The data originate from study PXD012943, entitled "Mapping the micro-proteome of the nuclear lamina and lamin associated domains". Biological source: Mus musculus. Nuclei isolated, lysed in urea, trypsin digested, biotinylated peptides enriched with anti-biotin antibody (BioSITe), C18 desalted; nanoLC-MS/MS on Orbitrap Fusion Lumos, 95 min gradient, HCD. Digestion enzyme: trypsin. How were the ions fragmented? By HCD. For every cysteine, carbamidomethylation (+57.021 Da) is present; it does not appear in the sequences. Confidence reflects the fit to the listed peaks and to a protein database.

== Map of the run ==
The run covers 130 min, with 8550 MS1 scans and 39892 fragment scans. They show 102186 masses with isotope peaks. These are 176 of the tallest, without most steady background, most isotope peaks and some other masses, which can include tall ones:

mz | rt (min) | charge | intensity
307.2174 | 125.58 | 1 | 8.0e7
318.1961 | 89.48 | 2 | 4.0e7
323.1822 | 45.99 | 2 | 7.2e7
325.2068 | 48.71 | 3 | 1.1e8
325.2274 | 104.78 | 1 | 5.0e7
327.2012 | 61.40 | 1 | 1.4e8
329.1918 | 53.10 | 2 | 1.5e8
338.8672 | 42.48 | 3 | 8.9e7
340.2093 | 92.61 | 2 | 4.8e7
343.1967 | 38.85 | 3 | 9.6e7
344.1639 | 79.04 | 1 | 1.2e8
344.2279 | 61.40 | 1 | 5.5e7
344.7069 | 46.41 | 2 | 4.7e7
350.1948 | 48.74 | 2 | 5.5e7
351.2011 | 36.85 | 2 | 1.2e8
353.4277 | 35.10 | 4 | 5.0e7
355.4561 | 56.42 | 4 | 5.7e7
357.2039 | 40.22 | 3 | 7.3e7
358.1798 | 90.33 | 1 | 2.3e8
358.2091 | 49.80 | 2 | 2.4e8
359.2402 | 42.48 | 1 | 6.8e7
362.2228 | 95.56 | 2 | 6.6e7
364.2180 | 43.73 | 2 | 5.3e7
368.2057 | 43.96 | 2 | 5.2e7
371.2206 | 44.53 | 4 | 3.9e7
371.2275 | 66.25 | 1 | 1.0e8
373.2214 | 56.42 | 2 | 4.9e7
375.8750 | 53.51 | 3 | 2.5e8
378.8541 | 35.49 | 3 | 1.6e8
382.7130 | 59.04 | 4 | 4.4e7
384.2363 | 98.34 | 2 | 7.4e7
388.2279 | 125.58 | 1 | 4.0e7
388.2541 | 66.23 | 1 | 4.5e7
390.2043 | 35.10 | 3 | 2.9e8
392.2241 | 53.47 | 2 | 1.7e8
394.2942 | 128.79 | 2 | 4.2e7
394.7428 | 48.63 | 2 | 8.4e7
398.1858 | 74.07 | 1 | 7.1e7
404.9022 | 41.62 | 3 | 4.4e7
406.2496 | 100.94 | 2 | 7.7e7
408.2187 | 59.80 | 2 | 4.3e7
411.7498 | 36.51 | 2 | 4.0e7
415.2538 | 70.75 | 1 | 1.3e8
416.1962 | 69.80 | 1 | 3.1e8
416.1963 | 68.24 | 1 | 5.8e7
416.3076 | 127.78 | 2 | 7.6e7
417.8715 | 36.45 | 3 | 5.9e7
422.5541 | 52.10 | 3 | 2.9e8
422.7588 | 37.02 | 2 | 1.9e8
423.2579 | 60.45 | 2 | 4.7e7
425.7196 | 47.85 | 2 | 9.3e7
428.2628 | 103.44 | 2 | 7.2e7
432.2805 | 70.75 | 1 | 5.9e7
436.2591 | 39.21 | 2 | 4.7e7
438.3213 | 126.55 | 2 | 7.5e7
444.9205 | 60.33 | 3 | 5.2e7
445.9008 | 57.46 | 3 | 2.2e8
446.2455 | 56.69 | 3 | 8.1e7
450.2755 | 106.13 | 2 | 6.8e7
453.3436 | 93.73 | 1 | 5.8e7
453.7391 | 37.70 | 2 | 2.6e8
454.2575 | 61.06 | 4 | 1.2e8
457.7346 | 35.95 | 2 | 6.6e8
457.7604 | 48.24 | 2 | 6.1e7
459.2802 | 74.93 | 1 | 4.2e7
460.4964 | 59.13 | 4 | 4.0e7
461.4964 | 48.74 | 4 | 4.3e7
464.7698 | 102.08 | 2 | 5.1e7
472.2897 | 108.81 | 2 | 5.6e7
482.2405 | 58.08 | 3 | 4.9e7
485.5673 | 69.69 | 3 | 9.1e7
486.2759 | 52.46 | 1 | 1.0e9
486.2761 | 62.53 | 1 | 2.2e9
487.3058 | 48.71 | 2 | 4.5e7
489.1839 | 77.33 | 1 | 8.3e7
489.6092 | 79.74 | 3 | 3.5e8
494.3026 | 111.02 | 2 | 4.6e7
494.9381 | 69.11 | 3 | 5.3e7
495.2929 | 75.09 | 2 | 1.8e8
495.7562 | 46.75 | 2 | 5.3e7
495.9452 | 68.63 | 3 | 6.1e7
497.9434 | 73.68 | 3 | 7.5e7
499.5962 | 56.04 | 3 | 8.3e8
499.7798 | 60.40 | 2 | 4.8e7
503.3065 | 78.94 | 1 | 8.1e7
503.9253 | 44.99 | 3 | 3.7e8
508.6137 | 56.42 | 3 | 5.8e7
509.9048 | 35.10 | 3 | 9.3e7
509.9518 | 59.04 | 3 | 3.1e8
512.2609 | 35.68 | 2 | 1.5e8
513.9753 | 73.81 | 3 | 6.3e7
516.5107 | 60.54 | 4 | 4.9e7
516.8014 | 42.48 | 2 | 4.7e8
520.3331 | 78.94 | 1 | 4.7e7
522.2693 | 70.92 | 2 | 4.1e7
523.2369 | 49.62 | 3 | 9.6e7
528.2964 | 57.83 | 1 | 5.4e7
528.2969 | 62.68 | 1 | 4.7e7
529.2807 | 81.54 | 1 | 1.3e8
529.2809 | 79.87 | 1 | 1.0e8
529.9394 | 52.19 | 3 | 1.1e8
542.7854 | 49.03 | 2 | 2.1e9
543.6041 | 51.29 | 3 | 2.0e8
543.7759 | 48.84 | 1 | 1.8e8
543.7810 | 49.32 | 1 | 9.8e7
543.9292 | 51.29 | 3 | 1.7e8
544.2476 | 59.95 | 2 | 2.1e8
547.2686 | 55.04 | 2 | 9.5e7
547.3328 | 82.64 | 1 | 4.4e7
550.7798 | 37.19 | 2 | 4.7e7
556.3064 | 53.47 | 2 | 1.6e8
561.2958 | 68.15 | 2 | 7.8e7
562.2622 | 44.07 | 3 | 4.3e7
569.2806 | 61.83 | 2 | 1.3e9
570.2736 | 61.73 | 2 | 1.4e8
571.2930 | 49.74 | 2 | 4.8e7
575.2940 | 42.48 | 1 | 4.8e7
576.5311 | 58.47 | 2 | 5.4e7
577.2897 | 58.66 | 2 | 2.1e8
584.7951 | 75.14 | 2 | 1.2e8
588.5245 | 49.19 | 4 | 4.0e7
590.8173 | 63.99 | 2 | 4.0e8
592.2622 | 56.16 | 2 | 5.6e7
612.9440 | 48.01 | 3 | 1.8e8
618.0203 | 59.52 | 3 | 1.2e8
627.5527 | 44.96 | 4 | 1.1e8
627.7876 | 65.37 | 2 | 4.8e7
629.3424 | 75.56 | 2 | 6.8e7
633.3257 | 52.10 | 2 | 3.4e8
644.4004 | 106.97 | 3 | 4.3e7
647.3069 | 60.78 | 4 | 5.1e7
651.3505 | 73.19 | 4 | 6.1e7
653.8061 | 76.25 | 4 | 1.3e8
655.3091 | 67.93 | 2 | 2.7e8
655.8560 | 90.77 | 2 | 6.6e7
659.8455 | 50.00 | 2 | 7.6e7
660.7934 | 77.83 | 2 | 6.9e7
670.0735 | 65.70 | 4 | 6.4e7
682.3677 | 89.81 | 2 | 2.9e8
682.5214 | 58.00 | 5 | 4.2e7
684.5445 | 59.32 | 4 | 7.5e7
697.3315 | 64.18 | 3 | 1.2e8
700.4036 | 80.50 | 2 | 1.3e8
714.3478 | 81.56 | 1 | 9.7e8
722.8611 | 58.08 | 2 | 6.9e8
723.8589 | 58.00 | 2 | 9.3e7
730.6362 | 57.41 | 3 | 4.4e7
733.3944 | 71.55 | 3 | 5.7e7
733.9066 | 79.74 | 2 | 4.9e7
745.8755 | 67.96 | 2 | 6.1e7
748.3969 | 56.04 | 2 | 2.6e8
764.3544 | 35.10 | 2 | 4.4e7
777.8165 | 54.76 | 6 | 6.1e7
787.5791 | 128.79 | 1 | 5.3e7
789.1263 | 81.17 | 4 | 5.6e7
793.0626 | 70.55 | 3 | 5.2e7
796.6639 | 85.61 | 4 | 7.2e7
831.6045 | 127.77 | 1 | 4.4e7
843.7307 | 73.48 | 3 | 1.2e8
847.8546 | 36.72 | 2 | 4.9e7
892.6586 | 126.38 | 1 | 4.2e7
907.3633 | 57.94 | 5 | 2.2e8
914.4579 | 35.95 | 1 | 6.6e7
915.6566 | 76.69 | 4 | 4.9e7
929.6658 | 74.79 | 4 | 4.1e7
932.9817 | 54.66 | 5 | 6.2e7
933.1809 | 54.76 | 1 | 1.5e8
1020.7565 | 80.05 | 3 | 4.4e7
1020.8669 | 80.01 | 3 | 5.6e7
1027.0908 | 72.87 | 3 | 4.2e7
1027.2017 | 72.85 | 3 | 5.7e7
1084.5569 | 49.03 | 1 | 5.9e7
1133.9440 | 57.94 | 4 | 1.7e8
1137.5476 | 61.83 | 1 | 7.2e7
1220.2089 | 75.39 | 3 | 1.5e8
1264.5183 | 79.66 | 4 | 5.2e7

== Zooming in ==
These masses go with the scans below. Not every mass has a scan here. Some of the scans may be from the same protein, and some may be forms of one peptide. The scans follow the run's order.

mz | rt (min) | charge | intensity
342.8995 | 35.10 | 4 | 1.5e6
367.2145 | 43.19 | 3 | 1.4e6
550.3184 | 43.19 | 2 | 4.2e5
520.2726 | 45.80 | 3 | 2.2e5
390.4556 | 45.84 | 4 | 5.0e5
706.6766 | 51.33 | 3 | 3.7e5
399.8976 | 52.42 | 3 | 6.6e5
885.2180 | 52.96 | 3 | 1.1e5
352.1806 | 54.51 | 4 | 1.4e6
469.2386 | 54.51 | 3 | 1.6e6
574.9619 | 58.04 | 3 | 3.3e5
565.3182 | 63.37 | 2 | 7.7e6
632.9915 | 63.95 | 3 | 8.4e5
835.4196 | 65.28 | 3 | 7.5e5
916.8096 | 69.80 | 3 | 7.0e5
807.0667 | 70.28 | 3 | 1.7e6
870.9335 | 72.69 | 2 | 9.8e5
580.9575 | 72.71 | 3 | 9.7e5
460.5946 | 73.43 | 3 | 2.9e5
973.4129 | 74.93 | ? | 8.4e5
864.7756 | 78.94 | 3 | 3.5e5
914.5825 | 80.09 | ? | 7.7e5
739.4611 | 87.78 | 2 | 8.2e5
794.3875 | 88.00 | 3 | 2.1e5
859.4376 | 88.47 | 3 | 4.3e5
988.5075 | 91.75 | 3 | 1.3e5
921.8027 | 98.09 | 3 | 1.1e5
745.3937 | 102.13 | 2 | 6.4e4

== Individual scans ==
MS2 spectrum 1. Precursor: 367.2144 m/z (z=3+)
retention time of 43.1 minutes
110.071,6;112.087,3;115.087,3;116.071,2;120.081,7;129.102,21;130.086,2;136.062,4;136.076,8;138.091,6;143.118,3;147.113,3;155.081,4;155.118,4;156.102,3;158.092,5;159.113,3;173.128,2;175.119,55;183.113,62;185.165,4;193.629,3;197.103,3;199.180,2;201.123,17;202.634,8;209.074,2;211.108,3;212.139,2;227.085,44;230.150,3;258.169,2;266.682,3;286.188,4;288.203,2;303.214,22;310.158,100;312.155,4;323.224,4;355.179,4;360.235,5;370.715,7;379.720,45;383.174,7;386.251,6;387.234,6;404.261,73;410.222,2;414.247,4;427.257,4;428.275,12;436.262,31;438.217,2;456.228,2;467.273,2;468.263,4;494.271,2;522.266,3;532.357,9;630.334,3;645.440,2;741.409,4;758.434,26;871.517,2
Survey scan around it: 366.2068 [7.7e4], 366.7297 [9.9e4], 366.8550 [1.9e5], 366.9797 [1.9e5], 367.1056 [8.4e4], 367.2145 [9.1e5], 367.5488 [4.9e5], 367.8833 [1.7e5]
Rank 1: EVLK[Biotin]TKR (0.90)
Identified fragments: imm. R-NH3 at 112.09, y1-NH3 at 158.09, y1 at 175.12, y3-H2O^2+ at 193.63, a2 at 201.12, y3^2+ at 202.63, b2-H2O at 211.11, internal TK-H2O at 212.14, internal TK at 230.15, y2-NH3 at 286.19, y2 at 303.21, y4-H2O^2+ at 370.72, y4^2+ at 379.72, y3-H2O at 386.25, y3-NH3 at 387.23, y3 at 404.26, y5-H2O^2+ at 427.26, y5^2+ at 436.26, internal K[Biotin]T-H2O at 438.22, internal K[Biotin]T at 456.23, internal LK[Biotin] at 468.26, y4-NH3 at 741.41, y4 at 758.43, y5 at 871.52

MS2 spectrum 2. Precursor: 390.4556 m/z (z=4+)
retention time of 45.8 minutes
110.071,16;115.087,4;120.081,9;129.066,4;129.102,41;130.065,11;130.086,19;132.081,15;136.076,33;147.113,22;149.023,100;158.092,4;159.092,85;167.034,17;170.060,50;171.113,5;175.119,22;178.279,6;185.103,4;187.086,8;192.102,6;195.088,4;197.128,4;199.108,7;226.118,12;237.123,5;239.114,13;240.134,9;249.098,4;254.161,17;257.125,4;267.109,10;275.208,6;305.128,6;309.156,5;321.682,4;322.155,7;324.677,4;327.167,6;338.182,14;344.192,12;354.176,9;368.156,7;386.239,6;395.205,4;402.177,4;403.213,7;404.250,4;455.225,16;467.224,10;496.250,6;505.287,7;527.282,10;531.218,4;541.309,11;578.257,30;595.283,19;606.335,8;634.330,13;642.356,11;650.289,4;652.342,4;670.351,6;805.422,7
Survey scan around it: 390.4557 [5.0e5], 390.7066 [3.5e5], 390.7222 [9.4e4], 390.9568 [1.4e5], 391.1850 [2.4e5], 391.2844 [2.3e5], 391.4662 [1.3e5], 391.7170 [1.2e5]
Rank 1: TPQQLWYTHEKK (0.99)
Identified fragments: imm. H at 110.07, y1-H2O at 129.10, y1-NH3 at 130.09, imm. Y at 136.08, y1 at 147.11, imm. W at 159.09, a2 at 171.11, b2 at 199.11, y2 at 275.21, b3-H2O at 309.16, y5^2+ at 321.68, b3 at 327.17, internal PQQ at 354.18, internal THE at 368.16, y3-H2O at 386.24, internal HEK at 395.21, internal YTH at 402.18, y6^2+ at 403.21, y3 at 404.25, b4 at 455.23, y7^2+ at 496.25, internal YTHE at 531.22, y4 at 541.31, y5 at 642.36, y6 at 805.42

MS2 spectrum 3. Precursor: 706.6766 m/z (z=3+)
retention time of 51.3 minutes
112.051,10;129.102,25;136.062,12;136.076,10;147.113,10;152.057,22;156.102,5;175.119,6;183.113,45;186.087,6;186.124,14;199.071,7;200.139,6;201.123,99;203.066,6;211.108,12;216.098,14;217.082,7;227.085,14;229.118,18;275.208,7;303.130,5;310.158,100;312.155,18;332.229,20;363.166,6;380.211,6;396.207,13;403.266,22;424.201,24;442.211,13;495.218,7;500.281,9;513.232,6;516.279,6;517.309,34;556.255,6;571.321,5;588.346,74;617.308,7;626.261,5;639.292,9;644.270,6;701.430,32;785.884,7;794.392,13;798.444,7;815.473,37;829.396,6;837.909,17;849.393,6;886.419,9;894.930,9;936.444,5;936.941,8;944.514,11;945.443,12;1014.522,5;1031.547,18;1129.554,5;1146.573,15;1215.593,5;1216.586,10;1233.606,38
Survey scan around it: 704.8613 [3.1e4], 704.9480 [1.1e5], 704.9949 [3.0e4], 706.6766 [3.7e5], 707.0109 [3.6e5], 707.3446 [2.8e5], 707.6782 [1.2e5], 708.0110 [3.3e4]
Rank 1: EVTNSK[Biotin]SDSENLANAGKK (0.90)
Identified fragments: y1-H2O at 129.10, y1 at 147.11, internal AN at 186.09, internal GK at 186.12, internal SE-H2O at 199.07, a2 at 201.12, internal SD at 203.07, b2-H2O at 211.11, internal TN at 216.10, internal SE at 217.08, b2 at 229.12, y2 at 275.21, internal TNS at 303.13, b3-H2O at 312.16, y3 at 332.23, y4 at 403.27, internal SK[Biotin]-H2O at 424.20, internal SK[Biotin] at 442.21, y5-NH3 at 500.28, b5-H2O at 513.23, y10^2+ at 516.28, y5 at 517.31, internal NSK[Biotin] at 556.26, y6-NH3 at 571.32, y6 at 588.35, y12^2+ at 617.31, internal SK[Biotin]SD at 644.27, y7 at 701.43, y13-NH3^2+ at 785.88, y13^2+ at 794.39, y8-NH3 at 798.44, y8 at 815.47, y14-NH3^2+ at 829.40, y14^2+ at 837.91, y15-NH3^2+ at 886.42, y15^2+ at 894.93, y16-H2O^2+ at 936.44, y16-NH3^2+ at 936.94, y9 at 944.51, y10-NH3 at 1014.52, y10 at 1031.55, y11-NH3 at 1129.55, y11 at 1146.57, y12-H2O at 1215.59, y12-NH3 at 1216.59, y12 at 1233.61

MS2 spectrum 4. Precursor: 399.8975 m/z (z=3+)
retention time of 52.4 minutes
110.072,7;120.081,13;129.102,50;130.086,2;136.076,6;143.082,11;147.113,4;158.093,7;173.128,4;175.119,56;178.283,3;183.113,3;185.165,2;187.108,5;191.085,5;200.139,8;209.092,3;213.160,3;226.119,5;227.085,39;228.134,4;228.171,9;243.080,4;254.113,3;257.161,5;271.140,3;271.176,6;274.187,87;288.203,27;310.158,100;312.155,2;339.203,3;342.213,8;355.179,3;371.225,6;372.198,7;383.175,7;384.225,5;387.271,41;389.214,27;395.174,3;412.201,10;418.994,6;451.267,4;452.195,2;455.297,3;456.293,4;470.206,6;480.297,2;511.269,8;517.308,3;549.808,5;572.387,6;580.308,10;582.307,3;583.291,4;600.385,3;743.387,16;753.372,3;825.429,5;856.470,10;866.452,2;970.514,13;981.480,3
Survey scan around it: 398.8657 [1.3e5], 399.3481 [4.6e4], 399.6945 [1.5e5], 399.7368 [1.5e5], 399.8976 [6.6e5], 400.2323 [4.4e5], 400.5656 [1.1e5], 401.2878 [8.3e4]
Rank 1: VKNLK[Biotin]DVR (0.90)
Identified fragments: y1-NH3 at 158.09, y1 at 175.12, b2 at 228.17, y2-NH3 at 257.16, y2 at 274.19, b3 at 342.21, y4^2+ at 372.20, y3 at 389.21, b4 at 455.30, y7^2+ at 549.81, internal NLK[Biotin] at 582.31, internal LK[Biotin]D at 583.29, y4 at 743.39, y5 at 856.47, y6 at 970.51

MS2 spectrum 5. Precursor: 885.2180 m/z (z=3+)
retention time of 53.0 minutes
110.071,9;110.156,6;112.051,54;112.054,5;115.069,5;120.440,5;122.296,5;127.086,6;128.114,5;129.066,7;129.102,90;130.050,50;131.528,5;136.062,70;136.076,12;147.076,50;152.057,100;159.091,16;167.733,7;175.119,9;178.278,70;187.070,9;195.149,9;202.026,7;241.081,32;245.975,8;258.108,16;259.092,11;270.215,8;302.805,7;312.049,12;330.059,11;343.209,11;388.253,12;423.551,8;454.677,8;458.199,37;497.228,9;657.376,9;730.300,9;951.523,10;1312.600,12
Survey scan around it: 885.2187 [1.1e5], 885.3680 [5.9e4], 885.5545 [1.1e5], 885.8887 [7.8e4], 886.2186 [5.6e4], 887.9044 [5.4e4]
Rank 1: unassigned

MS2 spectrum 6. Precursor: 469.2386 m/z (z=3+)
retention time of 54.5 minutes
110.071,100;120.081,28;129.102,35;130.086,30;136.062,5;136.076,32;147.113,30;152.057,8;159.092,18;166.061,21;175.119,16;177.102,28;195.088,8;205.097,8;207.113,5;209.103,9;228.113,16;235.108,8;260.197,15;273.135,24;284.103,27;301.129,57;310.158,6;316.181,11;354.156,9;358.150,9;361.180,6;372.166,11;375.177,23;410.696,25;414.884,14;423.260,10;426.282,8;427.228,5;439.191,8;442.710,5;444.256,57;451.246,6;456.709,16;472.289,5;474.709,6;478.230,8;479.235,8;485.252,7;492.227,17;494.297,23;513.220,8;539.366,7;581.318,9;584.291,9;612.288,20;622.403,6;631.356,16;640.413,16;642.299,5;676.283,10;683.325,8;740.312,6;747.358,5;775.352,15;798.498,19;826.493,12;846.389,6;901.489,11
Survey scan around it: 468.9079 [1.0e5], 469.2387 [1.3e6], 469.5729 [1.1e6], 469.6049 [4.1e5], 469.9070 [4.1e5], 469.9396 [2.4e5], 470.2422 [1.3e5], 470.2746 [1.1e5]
Rank 1: YHGFGNVHAYLK (0.99)
Identified fragments: imm. H at 110.07, imm. F at 120.08, y1-H2O at 129.10, y1-NH3 at 130.09, imm. Y at 136.08, y1 at 147.11, internal GF-CO at 177.10, internal HG at 195.09, internal GF at 205.10, internal AY-CO at 207.11, internal HA at 209.10, internal AY at 235.11, y2 at 260.20, a2 at 273.14, b2 at 301.13, y5^2+ at 316.18, b3 at 358.15, internal HAY at 372.17, y11^3+ at 414.88, y3 at 423.26, y8^2+ at 451.25, b8^2+ at 456.71, internal HAYL at 485.25, b9^2+ at 492.23, y4 at 494.30, y5 at 631.36, b6 at 676.28, a7 at 747.36, b7 at 775.35, y8 at 901.49

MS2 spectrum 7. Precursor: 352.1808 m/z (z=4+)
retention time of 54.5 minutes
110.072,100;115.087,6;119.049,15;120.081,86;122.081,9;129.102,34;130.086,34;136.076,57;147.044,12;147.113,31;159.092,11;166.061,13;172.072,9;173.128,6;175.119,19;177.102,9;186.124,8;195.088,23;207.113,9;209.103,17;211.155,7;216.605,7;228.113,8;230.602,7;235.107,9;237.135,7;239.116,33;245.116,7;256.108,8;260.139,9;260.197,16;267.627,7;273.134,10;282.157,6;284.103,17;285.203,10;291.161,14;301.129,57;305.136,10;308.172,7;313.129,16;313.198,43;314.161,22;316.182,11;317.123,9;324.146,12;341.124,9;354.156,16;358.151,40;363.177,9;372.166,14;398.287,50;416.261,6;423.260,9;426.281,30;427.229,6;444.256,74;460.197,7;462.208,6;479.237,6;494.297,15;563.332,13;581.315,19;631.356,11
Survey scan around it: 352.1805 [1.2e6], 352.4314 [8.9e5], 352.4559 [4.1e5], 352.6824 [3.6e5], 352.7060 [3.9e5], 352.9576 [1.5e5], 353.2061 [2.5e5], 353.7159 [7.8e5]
The same neutral mass as scan 6, at another charge and at about the same time. Shared peaks include scan 6's b2, b3, y1, y2, y3, y4, y5 and y5^2+.
Rank 1: YHGFGNVHAYLK (0.99)
Identified fragments: imm. H at 110.07, imm. F at 120.08, y1-H2O at 129.10, y1-NH3 at 130.09, imm. Y at 136.08, y1 at 147.11, y2 at 260.20, a2 at 273.13, y7^3+ at 282.16, b2 at 301.13, internal VHA at 308.17, y5^2+ at 316.18, b3 at 358.15, internal HAY at 372.17, y3 at 423.26, y4 at 494.30, y5 at 631.36

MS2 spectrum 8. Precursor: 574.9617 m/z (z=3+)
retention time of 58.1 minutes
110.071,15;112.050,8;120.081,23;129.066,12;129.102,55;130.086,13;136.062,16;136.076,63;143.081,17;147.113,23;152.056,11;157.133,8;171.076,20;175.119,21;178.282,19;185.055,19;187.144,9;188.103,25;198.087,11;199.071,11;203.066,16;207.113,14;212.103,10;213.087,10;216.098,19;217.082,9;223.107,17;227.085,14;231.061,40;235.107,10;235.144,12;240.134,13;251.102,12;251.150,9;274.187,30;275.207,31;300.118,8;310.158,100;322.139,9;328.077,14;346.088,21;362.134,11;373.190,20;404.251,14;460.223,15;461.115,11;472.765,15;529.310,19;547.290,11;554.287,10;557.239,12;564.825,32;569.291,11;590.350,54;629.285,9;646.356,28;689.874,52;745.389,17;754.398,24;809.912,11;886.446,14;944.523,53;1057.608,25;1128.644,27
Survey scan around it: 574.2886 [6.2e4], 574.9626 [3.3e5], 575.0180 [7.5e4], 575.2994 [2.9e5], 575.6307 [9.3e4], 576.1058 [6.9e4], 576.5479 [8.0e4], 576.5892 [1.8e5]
Rank 1: NTESYAIK[Biotin]SVEKK (0.90)
Identified fragments: y1-H2O at 129.10, y1-NH3 at 130.09, imm. Y at 136.08, y1 at 147.11, a2 at 188.10, b2-H2O at 198.09, b2-NH3 at 199.07, internal YA-CO at 207.11, b2 at 216.10, internal ES at 217.08, internal SY-CO at 223.11, internal YA at 235.11, internal SY at 251.10, y2 at 275.21, internal SYA at 322.14, y3 at 404.25, y6^2+ at 472.77, y7^2+ at 529.31, y8^2+ at 564.83, prec-NH3^3+ at 569.29, y5 at 590.35, y9^2+ at 646.36, y10^2+ at 689.87, y11-H2O^2+ at 745.39, y11^2+ at 754.40, y6 at 944.52, y7 at 1057.61, y8 at 1128.64

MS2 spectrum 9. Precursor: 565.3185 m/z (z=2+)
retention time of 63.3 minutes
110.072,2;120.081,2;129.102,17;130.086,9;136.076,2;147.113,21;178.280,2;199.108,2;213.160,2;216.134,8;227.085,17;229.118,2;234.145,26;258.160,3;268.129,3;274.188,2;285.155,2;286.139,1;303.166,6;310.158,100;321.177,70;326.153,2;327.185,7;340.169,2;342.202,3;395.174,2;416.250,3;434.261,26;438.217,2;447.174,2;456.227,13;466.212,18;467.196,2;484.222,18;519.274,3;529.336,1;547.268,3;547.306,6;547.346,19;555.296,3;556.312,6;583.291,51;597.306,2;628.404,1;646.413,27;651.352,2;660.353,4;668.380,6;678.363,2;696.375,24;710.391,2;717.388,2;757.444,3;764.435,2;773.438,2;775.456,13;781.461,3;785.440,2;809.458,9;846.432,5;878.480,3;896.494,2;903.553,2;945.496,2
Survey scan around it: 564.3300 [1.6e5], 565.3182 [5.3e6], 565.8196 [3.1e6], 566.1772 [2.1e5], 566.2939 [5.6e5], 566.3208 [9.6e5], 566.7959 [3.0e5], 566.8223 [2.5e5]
Rank 1: K[Biotin]EVLISSK (0.90)
Identified fragments: y1-H2O at 129.10, y1-NH3 at 130.09, y1 at 147.11, internal VL at 213.16, y2-H2O at 216.13, internal EV at 229.12, y2 at 234.15, y3-H2O at 303.17, y3 at 321.18, a1 at 327.19, internal EVL at 342.20, y4-H2O at 416.25, y4 at 434.26, a2 at 456.23, b2-H2O at 466.21, b2-NH3 at 467.20, b2 at 484.22, y5-H2O at 529.34, y5 at 547.35, a3 at 555.30, prec-H2O^2+ at 556.31, b3 at 583.29, y6-H2O at 628.40, y6 at 646.41, a4 at 668.38, b4-H2O at 678.36, b4 at 696.38, y7-H2O at 757.44, y7 at 775.46, a5 at 781.46, b5 at 809.46, b6-H2O at 878.48, b6 at 896.49

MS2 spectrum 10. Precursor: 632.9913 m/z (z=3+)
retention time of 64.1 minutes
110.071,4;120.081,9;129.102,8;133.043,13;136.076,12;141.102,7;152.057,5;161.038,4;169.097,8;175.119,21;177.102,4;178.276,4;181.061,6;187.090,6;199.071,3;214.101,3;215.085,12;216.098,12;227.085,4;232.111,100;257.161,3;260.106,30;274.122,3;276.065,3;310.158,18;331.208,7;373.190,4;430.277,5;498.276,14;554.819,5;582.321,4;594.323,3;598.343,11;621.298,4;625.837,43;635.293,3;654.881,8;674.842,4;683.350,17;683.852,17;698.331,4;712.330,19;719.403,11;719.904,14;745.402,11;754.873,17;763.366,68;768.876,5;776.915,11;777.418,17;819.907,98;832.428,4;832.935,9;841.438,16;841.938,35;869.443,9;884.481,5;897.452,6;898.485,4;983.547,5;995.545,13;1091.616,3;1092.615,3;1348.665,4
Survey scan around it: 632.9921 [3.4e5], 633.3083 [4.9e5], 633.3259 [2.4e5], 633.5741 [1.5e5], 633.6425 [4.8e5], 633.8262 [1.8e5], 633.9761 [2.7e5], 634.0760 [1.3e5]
Rank 1: SQEDEISPVNK[Biotin]IRR (0.35)
Identified fragments: y1 at 175.12, b2-NH3 at 199.07, b2 at 216.10, y7^2+ at 554.82, y8^2+ at 598.34, y9^2+ at 654.88, y10^2+ at 719.40, y10^2+ 13C at 719.90, y11^2+ at 776.92, y11^2+ 13C at 777.42, y12-H2O^2+ at 832.43, y12^2+ at 841.44, y7-NH3 at 1091.62, y7-NH3 13C at 1092.62

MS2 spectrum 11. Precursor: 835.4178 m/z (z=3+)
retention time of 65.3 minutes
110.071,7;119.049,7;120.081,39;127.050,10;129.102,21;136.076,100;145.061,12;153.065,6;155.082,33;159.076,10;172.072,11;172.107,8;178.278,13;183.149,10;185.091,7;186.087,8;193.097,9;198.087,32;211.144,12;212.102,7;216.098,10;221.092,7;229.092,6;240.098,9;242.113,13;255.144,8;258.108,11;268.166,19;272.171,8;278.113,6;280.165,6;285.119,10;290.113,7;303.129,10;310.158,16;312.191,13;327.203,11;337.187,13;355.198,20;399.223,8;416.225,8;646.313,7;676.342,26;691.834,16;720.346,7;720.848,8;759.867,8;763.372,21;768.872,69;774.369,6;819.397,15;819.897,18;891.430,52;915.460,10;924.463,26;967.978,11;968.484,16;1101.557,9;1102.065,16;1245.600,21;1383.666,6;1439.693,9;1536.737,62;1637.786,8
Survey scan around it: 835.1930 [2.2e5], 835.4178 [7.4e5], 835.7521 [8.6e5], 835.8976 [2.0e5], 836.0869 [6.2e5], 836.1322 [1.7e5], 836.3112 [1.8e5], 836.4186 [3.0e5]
Rank 1: GSASPGLSPLTPGHK[Biotin]GASPYGSPR (0.90)
Identified fragments: imm. H at 110.07, b2-H2O at 127.05, imm. Y at 136.08, b2 at 145.06, internal PG at 155.08, internal SA at 159.08, internal PL-CO at 183.15, internal SP at 185.09, internal YG-CO at 193.10, b3-H2O at 198.09, internal PL at 211.14, b3 at 216.10, internal YG at 221.09, internal SPG at 242.11, y2-NH3 at 255.14, internal PGL at 268.17, y2 at 272.17, b4-H2O at 285.12, b4 at 303.13, internal PLT at 312.19, internal SPGL at 355.20, internal SPLT at 399.22, y4 at 416.23, internal PGHK[Biotin] at 646.31, y6 at 676.34, y11^2+ at 691.83, y12^2+ at 720.35, y12^2+ 13C at 720.85, y13-H2O^2+ at 759.87, y7 at 763.37, y13^2+ at 768.87, internal PGHK[Biotin]GA at 774.37, y14^2+ at 819.40, y14^2+ 13C at 819.90, y9 at 891.43, y16-H2O^2+ at 915.46, y16^2+ at 924.46, y17^2+ at 967.98, y17^2+ 13C at 968.48, y20^2+ at 1101.56, y20^2+ 13C at 1102.07, y10 at 1245.60, y12 at 1439.69, y13 at 1536.74, y14 at 1637.79

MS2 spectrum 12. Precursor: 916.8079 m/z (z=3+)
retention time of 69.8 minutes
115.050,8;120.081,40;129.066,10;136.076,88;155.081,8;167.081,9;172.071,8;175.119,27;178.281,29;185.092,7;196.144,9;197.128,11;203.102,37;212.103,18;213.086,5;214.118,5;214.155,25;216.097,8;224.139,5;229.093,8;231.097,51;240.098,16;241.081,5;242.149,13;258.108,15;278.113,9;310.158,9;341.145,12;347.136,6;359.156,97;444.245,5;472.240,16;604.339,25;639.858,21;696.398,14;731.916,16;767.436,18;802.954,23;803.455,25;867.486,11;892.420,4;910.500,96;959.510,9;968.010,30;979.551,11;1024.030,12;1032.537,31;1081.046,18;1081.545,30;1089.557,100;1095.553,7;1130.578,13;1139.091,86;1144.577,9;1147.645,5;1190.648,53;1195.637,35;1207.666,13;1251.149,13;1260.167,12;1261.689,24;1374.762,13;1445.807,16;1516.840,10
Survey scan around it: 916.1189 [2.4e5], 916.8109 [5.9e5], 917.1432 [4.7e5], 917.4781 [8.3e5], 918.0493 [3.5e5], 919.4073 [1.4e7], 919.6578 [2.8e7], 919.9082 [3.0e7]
Rank 1: TEQIVNEDSQAAALAPNPK[Biotin]TLRR (0.90)
Identified fragments: y1 at 175.12, a2 at 203.10, internal PN at 212.10, b2-H2O at 213.09, internal VN at 214.12, internal QI-CO at 214.16, internal SQ at 216.10, b2 at 231.10, internal EQ-H2O at 240.10, internal QI at 242.15, internal EQ at 258.11, b3-H2O at 341.15, b3 at 359.16, a4 at 444.25, b4 at 472.24, y8^2+ at 604.34, y9^2+ at 639.86, y10^2+ at 696.40, y11^2+ at 731.92, y12^2+ at 767.44, y13^2+ at 802.95, y13^2+ 13C at 803.46, y15^2+ at 910.50, y16-NH3^2+ at 959.51, y16^2+ at 968.01, y6-NH3 at 979.55, y17-NH3^2+ at 1024.03, y17^2+ at 1032.54, y18-NH3^2+ at 1081.05, y18-NH3^2+ 13C at 1081.55, y18^2+ at 1089.56, y19-NH3^2+ at 1130.58, y19^2+ at 1139.09, y8-NH3 at 1190.65, y20^2+ at 1195.64, y8 at 1207.67, y21-NH3^2+ at 1251.15, y9-NH3 at 1261.69, y10-NH3 at 1374.76, y11-NH3 at 1445.81, y12-NH3 at 1516.84

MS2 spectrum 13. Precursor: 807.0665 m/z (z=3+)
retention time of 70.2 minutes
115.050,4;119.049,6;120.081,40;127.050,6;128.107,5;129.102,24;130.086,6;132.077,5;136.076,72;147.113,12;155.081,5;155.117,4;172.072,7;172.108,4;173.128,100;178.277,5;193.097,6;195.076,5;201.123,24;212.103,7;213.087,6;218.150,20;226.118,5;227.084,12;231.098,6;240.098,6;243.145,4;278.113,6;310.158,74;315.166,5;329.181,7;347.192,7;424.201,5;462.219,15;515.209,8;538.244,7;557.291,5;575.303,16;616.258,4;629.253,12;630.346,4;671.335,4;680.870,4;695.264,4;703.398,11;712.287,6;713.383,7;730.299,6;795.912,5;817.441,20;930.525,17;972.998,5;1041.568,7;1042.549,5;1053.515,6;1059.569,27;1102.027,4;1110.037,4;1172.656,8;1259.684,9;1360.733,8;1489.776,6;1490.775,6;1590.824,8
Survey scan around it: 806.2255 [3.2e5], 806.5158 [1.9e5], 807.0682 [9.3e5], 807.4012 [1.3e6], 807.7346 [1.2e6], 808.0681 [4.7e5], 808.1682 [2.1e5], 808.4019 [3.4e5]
Rank 1: TVNCK[Biotin]TETSIELNKLDEAK (0.90)
Identified fragments: y1-H2O at 129.10, y1-NH3 at 130.09, y1 at 147.11, a2 at 173.13, b2 at 201.12, internal TE-H2O at 213.09, y2 at 218.15, internal TE at 231.10, internal NK at 243.15, b3 at 315.17, y3-H2O at 329.18, y3 at 347.19, y4 at 462.22, internal CK[Biotin] at 515.21, y5-H2O at 557.29, y5 at 575.30, internal CK[Biotin]T at 616.26, internal NCK[Biotin] at 629.25, y11^2+ at 630.35, y12^2+ at 680.87, y6 at 703.40, internal NCK[Biotin]T at 730.30, y14^2+ at 795.91, y7 at 817.44, y8 at 930.53, y15^2+ at 973.00, y9-NH3 at 1042.55, y9 at 1059.57, y17^2+ at 1110.04, y10 at 1172.66, y11 at 1259.68, y12 at 1360.73, y13 at 1489.78, y13 13C at 1490.78, y14 at 1590.82

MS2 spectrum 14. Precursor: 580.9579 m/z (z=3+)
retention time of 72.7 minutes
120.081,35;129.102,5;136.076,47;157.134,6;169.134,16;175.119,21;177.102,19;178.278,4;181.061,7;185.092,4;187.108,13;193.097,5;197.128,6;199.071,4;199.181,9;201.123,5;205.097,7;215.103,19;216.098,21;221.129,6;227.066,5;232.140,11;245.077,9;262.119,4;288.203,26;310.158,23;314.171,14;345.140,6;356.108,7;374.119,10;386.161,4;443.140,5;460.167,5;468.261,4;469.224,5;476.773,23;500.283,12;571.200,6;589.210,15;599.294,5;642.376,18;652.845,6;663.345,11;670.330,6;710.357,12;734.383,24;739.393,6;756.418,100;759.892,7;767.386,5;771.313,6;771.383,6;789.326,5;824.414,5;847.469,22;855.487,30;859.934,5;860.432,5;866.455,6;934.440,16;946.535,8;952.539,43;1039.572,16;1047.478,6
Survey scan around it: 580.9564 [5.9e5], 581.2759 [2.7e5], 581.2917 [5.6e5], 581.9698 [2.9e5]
Rank 1: SQEDEISPVNK[Biotin]IR (0.90)
Identified fragments: internal PV-CO at 169.13, y1 at 175.12, internal SP at 185.09, internal PV at 197.13, b2-NH3 at 199.07, internal IS at 201.12, b2 at 216.10, internal ED-H2O at 227.07, internal ED at 245.08, y2 at 288.20, b3 at 345.14, internal EDE-H2O at 356.11, internal EDE at 374.12, b4-NH3 at 443.14, b4 at 460.17, y6-NH3^2+ at 468.26, internal NK[Biotin] at 469.22, y6^2+ at 476.77, b5-H2O at 571.20, b5 at 589.21, y3 at 642.38, y4-NH3 at 739.39, y4 at 756.42, b7-H2O at 771.31, b7 at 789.33, y5 at 855.49, y6 at 952.54, y7 at 1039.57

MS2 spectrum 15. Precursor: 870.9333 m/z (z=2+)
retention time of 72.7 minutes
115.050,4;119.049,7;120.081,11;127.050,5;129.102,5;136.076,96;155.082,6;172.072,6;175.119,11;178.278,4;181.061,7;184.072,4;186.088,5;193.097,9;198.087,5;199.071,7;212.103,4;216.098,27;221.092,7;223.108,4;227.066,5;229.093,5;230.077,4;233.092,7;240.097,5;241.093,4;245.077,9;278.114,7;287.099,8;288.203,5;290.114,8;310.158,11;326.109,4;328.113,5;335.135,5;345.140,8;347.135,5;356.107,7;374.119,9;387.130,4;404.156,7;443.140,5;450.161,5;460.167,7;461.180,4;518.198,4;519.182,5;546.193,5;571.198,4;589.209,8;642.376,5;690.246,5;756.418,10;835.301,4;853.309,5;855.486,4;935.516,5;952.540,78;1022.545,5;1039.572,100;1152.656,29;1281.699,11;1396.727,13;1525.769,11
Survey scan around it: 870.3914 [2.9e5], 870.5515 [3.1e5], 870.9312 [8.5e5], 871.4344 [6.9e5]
The same neutral mass as scan 14, at another charge and at about the same time. The peaks in common include scan 14's b5, y1, y2, y3, y4, y5, y6 and y7.
Rank 1: SQEDEISPVNK[Biotin]IR (0.90)
Identified fragments: y1 at 175.12, b2-H2O at 198.09, b2-NH3 at 199.07, b2 at 216.10, internal ED-H2O at 227.07, internal ED at 245.08, y2 at 288.20, b3-NH3 at 328.11, b3 at 345.14, internal EDE-H2O at 356.11, internal EDE at 374.12, b4-NH3 at 443.14, b4 at 460.17, b5-H2O at 571.20, b5 at 589.21, y3 at 642.38, y4 at 756.42, y5 at 855.49, y6-NH3 at 935.52, y6 at 952.54, y7-NH3 at 1022.55, y7 at 1039.57, y8 at 1152.66, y9 at 1281.70, y10 at 1396.73, y11 at 1525.77

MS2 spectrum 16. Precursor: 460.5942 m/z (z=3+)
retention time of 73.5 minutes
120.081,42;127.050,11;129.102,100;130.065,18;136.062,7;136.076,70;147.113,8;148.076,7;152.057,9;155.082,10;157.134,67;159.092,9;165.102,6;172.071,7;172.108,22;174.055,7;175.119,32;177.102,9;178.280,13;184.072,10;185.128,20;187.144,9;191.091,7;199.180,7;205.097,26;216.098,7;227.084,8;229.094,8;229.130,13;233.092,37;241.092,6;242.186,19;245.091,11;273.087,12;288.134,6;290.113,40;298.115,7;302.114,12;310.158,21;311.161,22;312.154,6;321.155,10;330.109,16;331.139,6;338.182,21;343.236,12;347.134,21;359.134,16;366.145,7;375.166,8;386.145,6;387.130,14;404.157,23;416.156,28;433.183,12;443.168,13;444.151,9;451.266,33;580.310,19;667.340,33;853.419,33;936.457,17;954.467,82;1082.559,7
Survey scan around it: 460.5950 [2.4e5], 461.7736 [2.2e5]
Rank 1: ALLKTWSELYR (0.99)
Identified fragments: imm. Y at 136.08, a2 at 157.13, imm. W at 159.09, y1 at 175.12, b2 at 185.13, y2-NH3 at 321.16, y2 at 338.18, internal LKT at 343.24, internal TWS at 375.17, y3 at 451.27, y4 at 580.31, y5 at 667.34, y6 at 853.42, y7-H2O at 936.46, y7 at 954.47, y8 at 1082.56

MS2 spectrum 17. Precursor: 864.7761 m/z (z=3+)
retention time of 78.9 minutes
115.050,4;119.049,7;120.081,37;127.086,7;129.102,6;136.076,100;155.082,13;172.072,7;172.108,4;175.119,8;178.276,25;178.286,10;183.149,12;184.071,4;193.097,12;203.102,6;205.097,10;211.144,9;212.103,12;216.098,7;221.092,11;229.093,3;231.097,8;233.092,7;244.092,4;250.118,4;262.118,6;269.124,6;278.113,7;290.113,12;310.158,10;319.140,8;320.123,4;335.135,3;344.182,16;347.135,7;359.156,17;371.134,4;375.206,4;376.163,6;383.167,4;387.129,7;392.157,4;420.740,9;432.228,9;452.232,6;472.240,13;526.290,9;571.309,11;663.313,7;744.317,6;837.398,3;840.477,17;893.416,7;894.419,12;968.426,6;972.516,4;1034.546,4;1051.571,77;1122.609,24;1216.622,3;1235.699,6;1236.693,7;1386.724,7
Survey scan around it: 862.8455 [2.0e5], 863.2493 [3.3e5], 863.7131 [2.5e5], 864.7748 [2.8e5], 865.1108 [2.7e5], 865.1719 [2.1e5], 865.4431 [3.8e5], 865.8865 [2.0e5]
Rank 1: TEQIVNEDSQAAALAPNPK[Biotin]TLR (0.40)
Identified fragments: y1 at 175.12, a2 at 203.10, b2 at 231.10, b3 at 359.16, y5^2+ at 420.74, b4 at 472.24, y7^2+ at 526.29, b5 at 571.31, y5 at 840.48, y7-NH3 at 1034.55, y7 at 1051.57, y8 at 1122.61, y9 at 1235.70, y9 13C at 1236.69

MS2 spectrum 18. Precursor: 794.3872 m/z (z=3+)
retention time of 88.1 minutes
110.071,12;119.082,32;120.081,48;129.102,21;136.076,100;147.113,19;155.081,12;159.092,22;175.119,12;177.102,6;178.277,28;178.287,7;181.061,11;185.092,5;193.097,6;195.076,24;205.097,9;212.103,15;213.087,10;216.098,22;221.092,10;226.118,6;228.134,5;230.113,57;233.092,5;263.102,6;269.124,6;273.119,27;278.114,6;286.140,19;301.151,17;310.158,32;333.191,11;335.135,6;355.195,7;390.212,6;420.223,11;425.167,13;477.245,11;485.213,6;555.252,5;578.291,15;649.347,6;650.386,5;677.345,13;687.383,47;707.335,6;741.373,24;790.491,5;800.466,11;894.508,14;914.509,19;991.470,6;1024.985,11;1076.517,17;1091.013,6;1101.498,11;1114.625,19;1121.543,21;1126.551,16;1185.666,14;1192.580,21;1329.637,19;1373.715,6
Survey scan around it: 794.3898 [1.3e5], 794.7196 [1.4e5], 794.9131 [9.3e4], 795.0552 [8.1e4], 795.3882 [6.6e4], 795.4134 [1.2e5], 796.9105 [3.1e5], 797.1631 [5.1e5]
Rank 1: TQAVDFINYHASDVLETSGWK (0.99)
Identified fragments: imm. H at 110.07, imm. F at 120.08, y1-H2O at 129.10, imm. Y at 136.08, y1 at 147.11, imm. W at 159.09, b2-H2O at 212.10, b2-NH3 at 213.09, internal IN at 228.13, b2 at 230.11, internal DF at 263.10, internal NY at 278.11, internal AVD at 286.14, b3 at 301.15, y2 at 333.19, y3 at 390.21, y4 at 477.25, y5 at 578.29, y6 at 707.34, y17^2+ at 991.47, b19^2+ at 1024.99, y19^2+ at 1076.52, y10 at 1121.54, y11 at 1192.58, y12 at 1329.64

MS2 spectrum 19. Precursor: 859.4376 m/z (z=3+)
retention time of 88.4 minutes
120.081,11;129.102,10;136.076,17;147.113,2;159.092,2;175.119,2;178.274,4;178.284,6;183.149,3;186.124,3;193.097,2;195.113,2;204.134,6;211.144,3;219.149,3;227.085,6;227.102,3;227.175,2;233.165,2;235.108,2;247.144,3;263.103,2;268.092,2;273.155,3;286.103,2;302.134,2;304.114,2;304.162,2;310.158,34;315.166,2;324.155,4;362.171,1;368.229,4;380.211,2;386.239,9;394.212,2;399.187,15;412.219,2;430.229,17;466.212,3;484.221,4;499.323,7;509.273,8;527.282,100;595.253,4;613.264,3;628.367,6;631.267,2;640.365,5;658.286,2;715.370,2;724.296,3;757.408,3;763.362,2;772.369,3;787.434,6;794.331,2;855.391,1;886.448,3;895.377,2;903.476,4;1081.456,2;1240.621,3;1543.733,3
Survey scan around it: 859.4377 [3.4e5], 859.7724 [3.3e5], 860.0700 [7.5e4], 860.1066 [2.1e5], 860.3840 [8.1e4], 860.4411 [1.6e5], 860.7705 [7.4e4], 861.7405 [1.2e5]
Rank 1: SGKLLEEEK[Biotin]STDFVFIPPEGK (0.90)
Identified fragments: imm. F at 120.08, y1-H2O at 129.10, y1 at 147.11, internal IP-CO at 183.15, y2-H2O at 186.12, internal PP at 195.11, y2 at 204.13, internal IP at 211.14, internal FV-CO at 219.15, internal PE at 227.10, internal LL at 227.18, internal DF-CO at 235.11, internal FV at 247.14, internal DF at 263.10, b3 at 273.16, internal STD-H2O at 286.10, internal STD at 304.11, y3-H2O at 315.17, internal PPE at 324.16, internal DFV at 362.17, b4-H2O at 368.23, b4 at 386.24, internal FVF at 394.21, y4-H2O at 412.22, y4 at 430.23, internal EK[Biotin]-H2O at 466.21, internal EK[Biotin] at 484.22, b5 at 499.32, y5-H2O at 509.27, y5 at 527.28, internal EEK[Biotin]-H2O at 595.25, internal EEK[Biotin] at 613.26, b6 at 628.37, y6 at 640.37, internal K[Biotin]STD at 658.29, b7 at 757.41, b12-H2O^2+ at 763.36, b12^2+ at 772.37, y7 at 787.43, b8 at 886.45, b9 at 1240.62, b12 at 1543.73

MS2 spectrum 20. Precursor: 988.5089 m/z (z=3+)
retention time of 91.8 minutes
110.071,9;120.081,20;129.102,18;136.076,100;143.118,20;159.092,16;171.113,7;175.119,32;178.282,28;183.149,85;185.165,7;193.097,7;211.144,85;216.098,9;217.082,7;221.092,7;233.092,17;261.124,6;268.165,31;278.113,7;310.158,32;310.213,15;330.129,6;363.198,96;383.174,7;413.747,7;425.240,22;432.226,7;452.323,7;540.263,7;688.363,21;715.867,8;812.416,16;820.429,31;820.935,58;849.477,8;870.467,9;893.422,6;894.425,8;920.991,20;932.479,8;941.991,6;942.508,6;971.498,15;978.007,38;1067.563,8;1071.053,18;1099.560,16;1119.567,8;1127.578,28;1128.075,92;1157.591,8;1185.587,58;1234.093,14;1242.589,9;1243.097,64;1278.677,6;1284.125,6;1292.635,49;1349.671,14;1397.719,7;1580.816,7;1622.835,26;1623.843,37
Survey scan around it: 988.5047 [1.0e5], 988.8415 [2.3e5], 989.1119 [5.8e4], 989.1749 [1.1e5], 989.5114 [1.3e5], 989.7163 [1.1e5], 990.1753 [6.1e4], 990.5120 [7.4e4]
Rank 1: GLPLVDDGGWNTVPISK[Biotin]GSRPIDTSR (0.40)
Identified fragments: a2 at 143.12, imm. W at 159.09, b2 at 171.11, y1 at 175.12, b3 at 268.17, internal PLV at 310.21, internal VDD at 330.13, y3 at 363.20, internal PLVD at 425.24, internal PLVDD at 540.26, y6 at 688.36, y13^2+ at 820.43, y13^2+ 13C at 820.94, y9-NH3 at 971.50, y19^2+ at 1127.58, y21-NH3^2+ at 1234.09, y21^2+ at 1242.59, b23-NH3^2+ at 1292.64, y13-NH3 at 1622.84, y13-NH3 13C at 1623.84

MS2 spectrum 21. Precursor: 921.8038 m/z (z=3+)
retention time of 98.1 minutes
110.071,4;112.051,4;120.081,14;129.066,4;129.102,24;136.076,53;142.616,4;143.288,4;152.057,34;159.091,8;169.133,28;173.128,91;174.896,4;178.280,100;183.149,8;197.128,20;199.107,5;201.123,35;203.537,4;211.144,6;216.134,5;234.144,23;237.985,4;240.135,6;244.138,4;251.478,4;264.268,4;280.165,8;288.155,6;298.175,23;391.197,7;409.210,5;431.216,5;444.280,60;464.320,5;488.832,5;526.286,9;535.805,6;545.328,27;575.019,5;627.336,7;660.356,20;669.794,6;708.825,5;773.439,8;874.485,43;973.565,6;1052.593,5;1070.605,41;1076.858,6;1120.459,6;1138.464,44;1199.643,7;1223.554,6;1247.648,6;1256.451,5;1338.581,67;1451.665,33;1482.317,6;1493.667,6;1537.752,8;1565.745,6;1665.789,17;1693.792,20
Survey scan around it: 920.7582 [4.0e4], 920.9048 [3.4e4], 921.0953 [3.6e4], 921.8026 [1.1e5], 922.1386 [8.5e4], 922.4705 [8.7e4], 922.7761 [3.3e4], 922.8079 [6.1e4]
Rank 1: TVSTDEERFASDLIEPVTLDTPLSK (0.99)
Identified fragments: imm. F at 120.08, y1-H2O at 129.10, internal PV-CO at 169.13, a2 at 173.13, internal PL-CO at 183.15, internal PV at 197.13, internal TP at 199.11, b2 at 201.12, internal PL at 211.14, y2-H2O at 216.13, y2 at 234.14, internal PVT-H2O at 280.17, b3 at 288.16, internal PVT at 298.18, internal TLDT at 431.22, y4 at 444.28, internal PVTLD at 526.29, y10^2+ at 535.81, y5 at 545.33, internal PVTLDT at 627.34, y6 at 660.36, b12^2+ at 669.79, y7 at 773.44, y8 at 874.49, y9 at 973.57, y10-H2O at 1052.59, y10 at 1070.61, y11 at 1199.64, b11 at 1223.55, b12 at 1338.58, b13 at 1451.67, a15 at 1665.79, b15 at 1693.79

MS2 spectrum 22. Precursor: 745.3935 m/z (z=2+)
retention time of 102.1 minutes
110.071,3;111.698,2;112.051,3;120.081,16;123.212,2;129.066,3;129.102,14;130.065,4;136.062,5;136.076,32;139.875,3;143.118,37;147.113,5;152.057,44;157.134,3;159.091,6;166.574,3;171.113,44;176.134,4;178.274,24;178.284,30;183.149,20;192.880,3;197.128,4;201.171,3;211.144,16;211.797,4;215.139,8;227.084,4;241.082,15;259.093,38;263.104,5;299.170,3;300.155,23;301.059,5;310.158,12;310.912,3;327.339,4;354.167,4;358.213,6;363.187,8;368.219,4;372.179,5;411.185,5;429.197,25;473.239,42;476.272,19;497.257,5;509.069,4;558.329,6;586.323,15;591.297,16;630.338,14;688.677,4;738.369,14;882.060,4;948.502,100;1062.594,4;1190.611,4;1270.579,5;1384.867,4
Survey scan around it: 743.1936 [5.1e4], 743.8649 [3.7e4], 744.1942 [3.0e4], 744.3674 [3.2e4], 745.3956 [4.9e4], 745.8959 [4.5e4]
Rank 1: GLEEIPIFDISEK (0.99)
Identified fragments: imm. F at 120.08, y1-H2O at 129.10, a2 at 143.12, y1 at 147.11, b2 at 171.11, internal IP-CO at 183.15, internal IP at 211.14, internal EE-H2O at 241.08, internal EE at 259.09, internal FD at 263.10, b3 at 300.16, internal LEE-H2O at 354.17, internal PIF at 358.21, y3 at 363.19, internal LEE at 372.18, b4-H2O at 411.19, b4 at 429.20, internal PIFD at 473.24, y4 at 476.27, internal PIFDI at 586.32, y5 at 591.30, y6 at 738.37, y8 at 948.50

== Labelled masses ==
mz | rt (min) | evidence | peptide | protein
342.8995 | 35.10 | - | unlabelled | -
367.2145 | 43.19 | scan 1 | EVLK[Biotin]TKR | Rif1
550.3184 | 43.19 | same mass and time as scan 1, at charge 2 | EVLK[Biotin]TKR | Rif1
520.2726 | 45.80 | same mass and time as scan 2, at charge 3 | TPQQLWYTHEKK | Ubtf
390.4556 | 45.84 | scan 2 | TPQQLWYTHEKK | Ubtf
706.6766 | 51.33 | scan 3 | EVTNSK[Biotin]SDSENLANAGKK | Rif1
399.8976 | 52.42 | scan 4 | VKNLK[Biotin]DVR | Cdca7
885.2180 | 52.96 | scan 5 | unlabelled | -
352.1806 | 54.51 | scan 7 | YHGFGNVHAYLK | Cdca7
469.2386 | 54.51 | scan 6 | YHGFGNVHAYLK | Cdca7
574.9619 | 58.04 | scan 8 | NTESYAIK[Biotin]SVEKK | Rif1
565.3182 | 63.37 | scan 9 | K[Biotin]EVLISSK | Rif1
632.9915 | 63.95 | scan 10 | SQEDEISPVNK[Biotin]IRR (only a guess) | Rif1, if the peptide is right
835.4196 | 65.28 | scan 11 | GSASPGLSPLTPGHK[Biotin]GASPYGSPR | Rif1
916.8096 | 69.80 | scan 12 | TEQIVNEDSQAAALAPNPK[Biotin]TLRR | Rif1
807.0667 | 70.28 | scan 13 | TVNCK[Biotin]TETSIELNKLDEAK | Rif1
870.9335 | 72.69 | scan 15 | SQEDEISPVNK[Biotin]IR | Rif1
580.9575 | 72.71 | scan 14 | SQEDEISPVNK[Biotin]IR | Rif1
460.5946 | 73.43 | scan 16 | ALLKTWSELYR | Rif1
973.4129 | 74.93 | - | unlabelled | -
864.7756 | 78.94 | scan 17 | TEQIVNEDSQAAALAPNPK[Biotin]TLR (only a guess) | Rif1, if the peptide is right
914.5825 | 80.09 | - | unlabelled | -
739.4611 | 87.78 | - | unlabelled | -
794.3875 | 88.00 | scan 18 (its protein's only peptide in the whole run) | TQAVDFINYHASDVLETSGWK | Spop (rests on one peptide)
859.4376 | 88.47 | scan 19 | SGKLLEEEK[Biotin]STDFVFIPPEGK | Rif1
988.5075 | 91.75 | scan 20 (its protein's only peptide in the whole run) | GLPLVDDGGWNTVPISK[Biotin]GSRPIDTSR (only a guess) | Eif4g1, if the peptide is right (rests on one peptide)
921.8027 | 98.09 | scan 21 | TVSTDEERFASDLIEPVTLDTPLSK | Rif1
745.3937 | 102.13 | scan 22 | GLEEIPIFDISEK | Rif1

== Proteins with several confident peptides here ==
- Scans 1, 3, 8, 9, 11, 12, 13, 14, 15, 16, 19, 21 and 22: 12 peptides of Telomere-associated protein RIF1 (Rif1, Q6PR54). These scans cover residues 384-407, 700-710, 1034-1054, 1067-1073, 1170-1177, 1264-1281, 1379-1401, 1725-1737, 2030-2048, 2138-2150, 2318-2330 and 2339-2363 of its 2419 residues. Scans 10 and 17 may belong here too.
- Scans 4, 6 and 7: 2 peptides of Cell division cycle-associated protein 7 (Cdca7, Q9D0M2). These scans cover residues 13-20 and 361-372 of its 382 residues.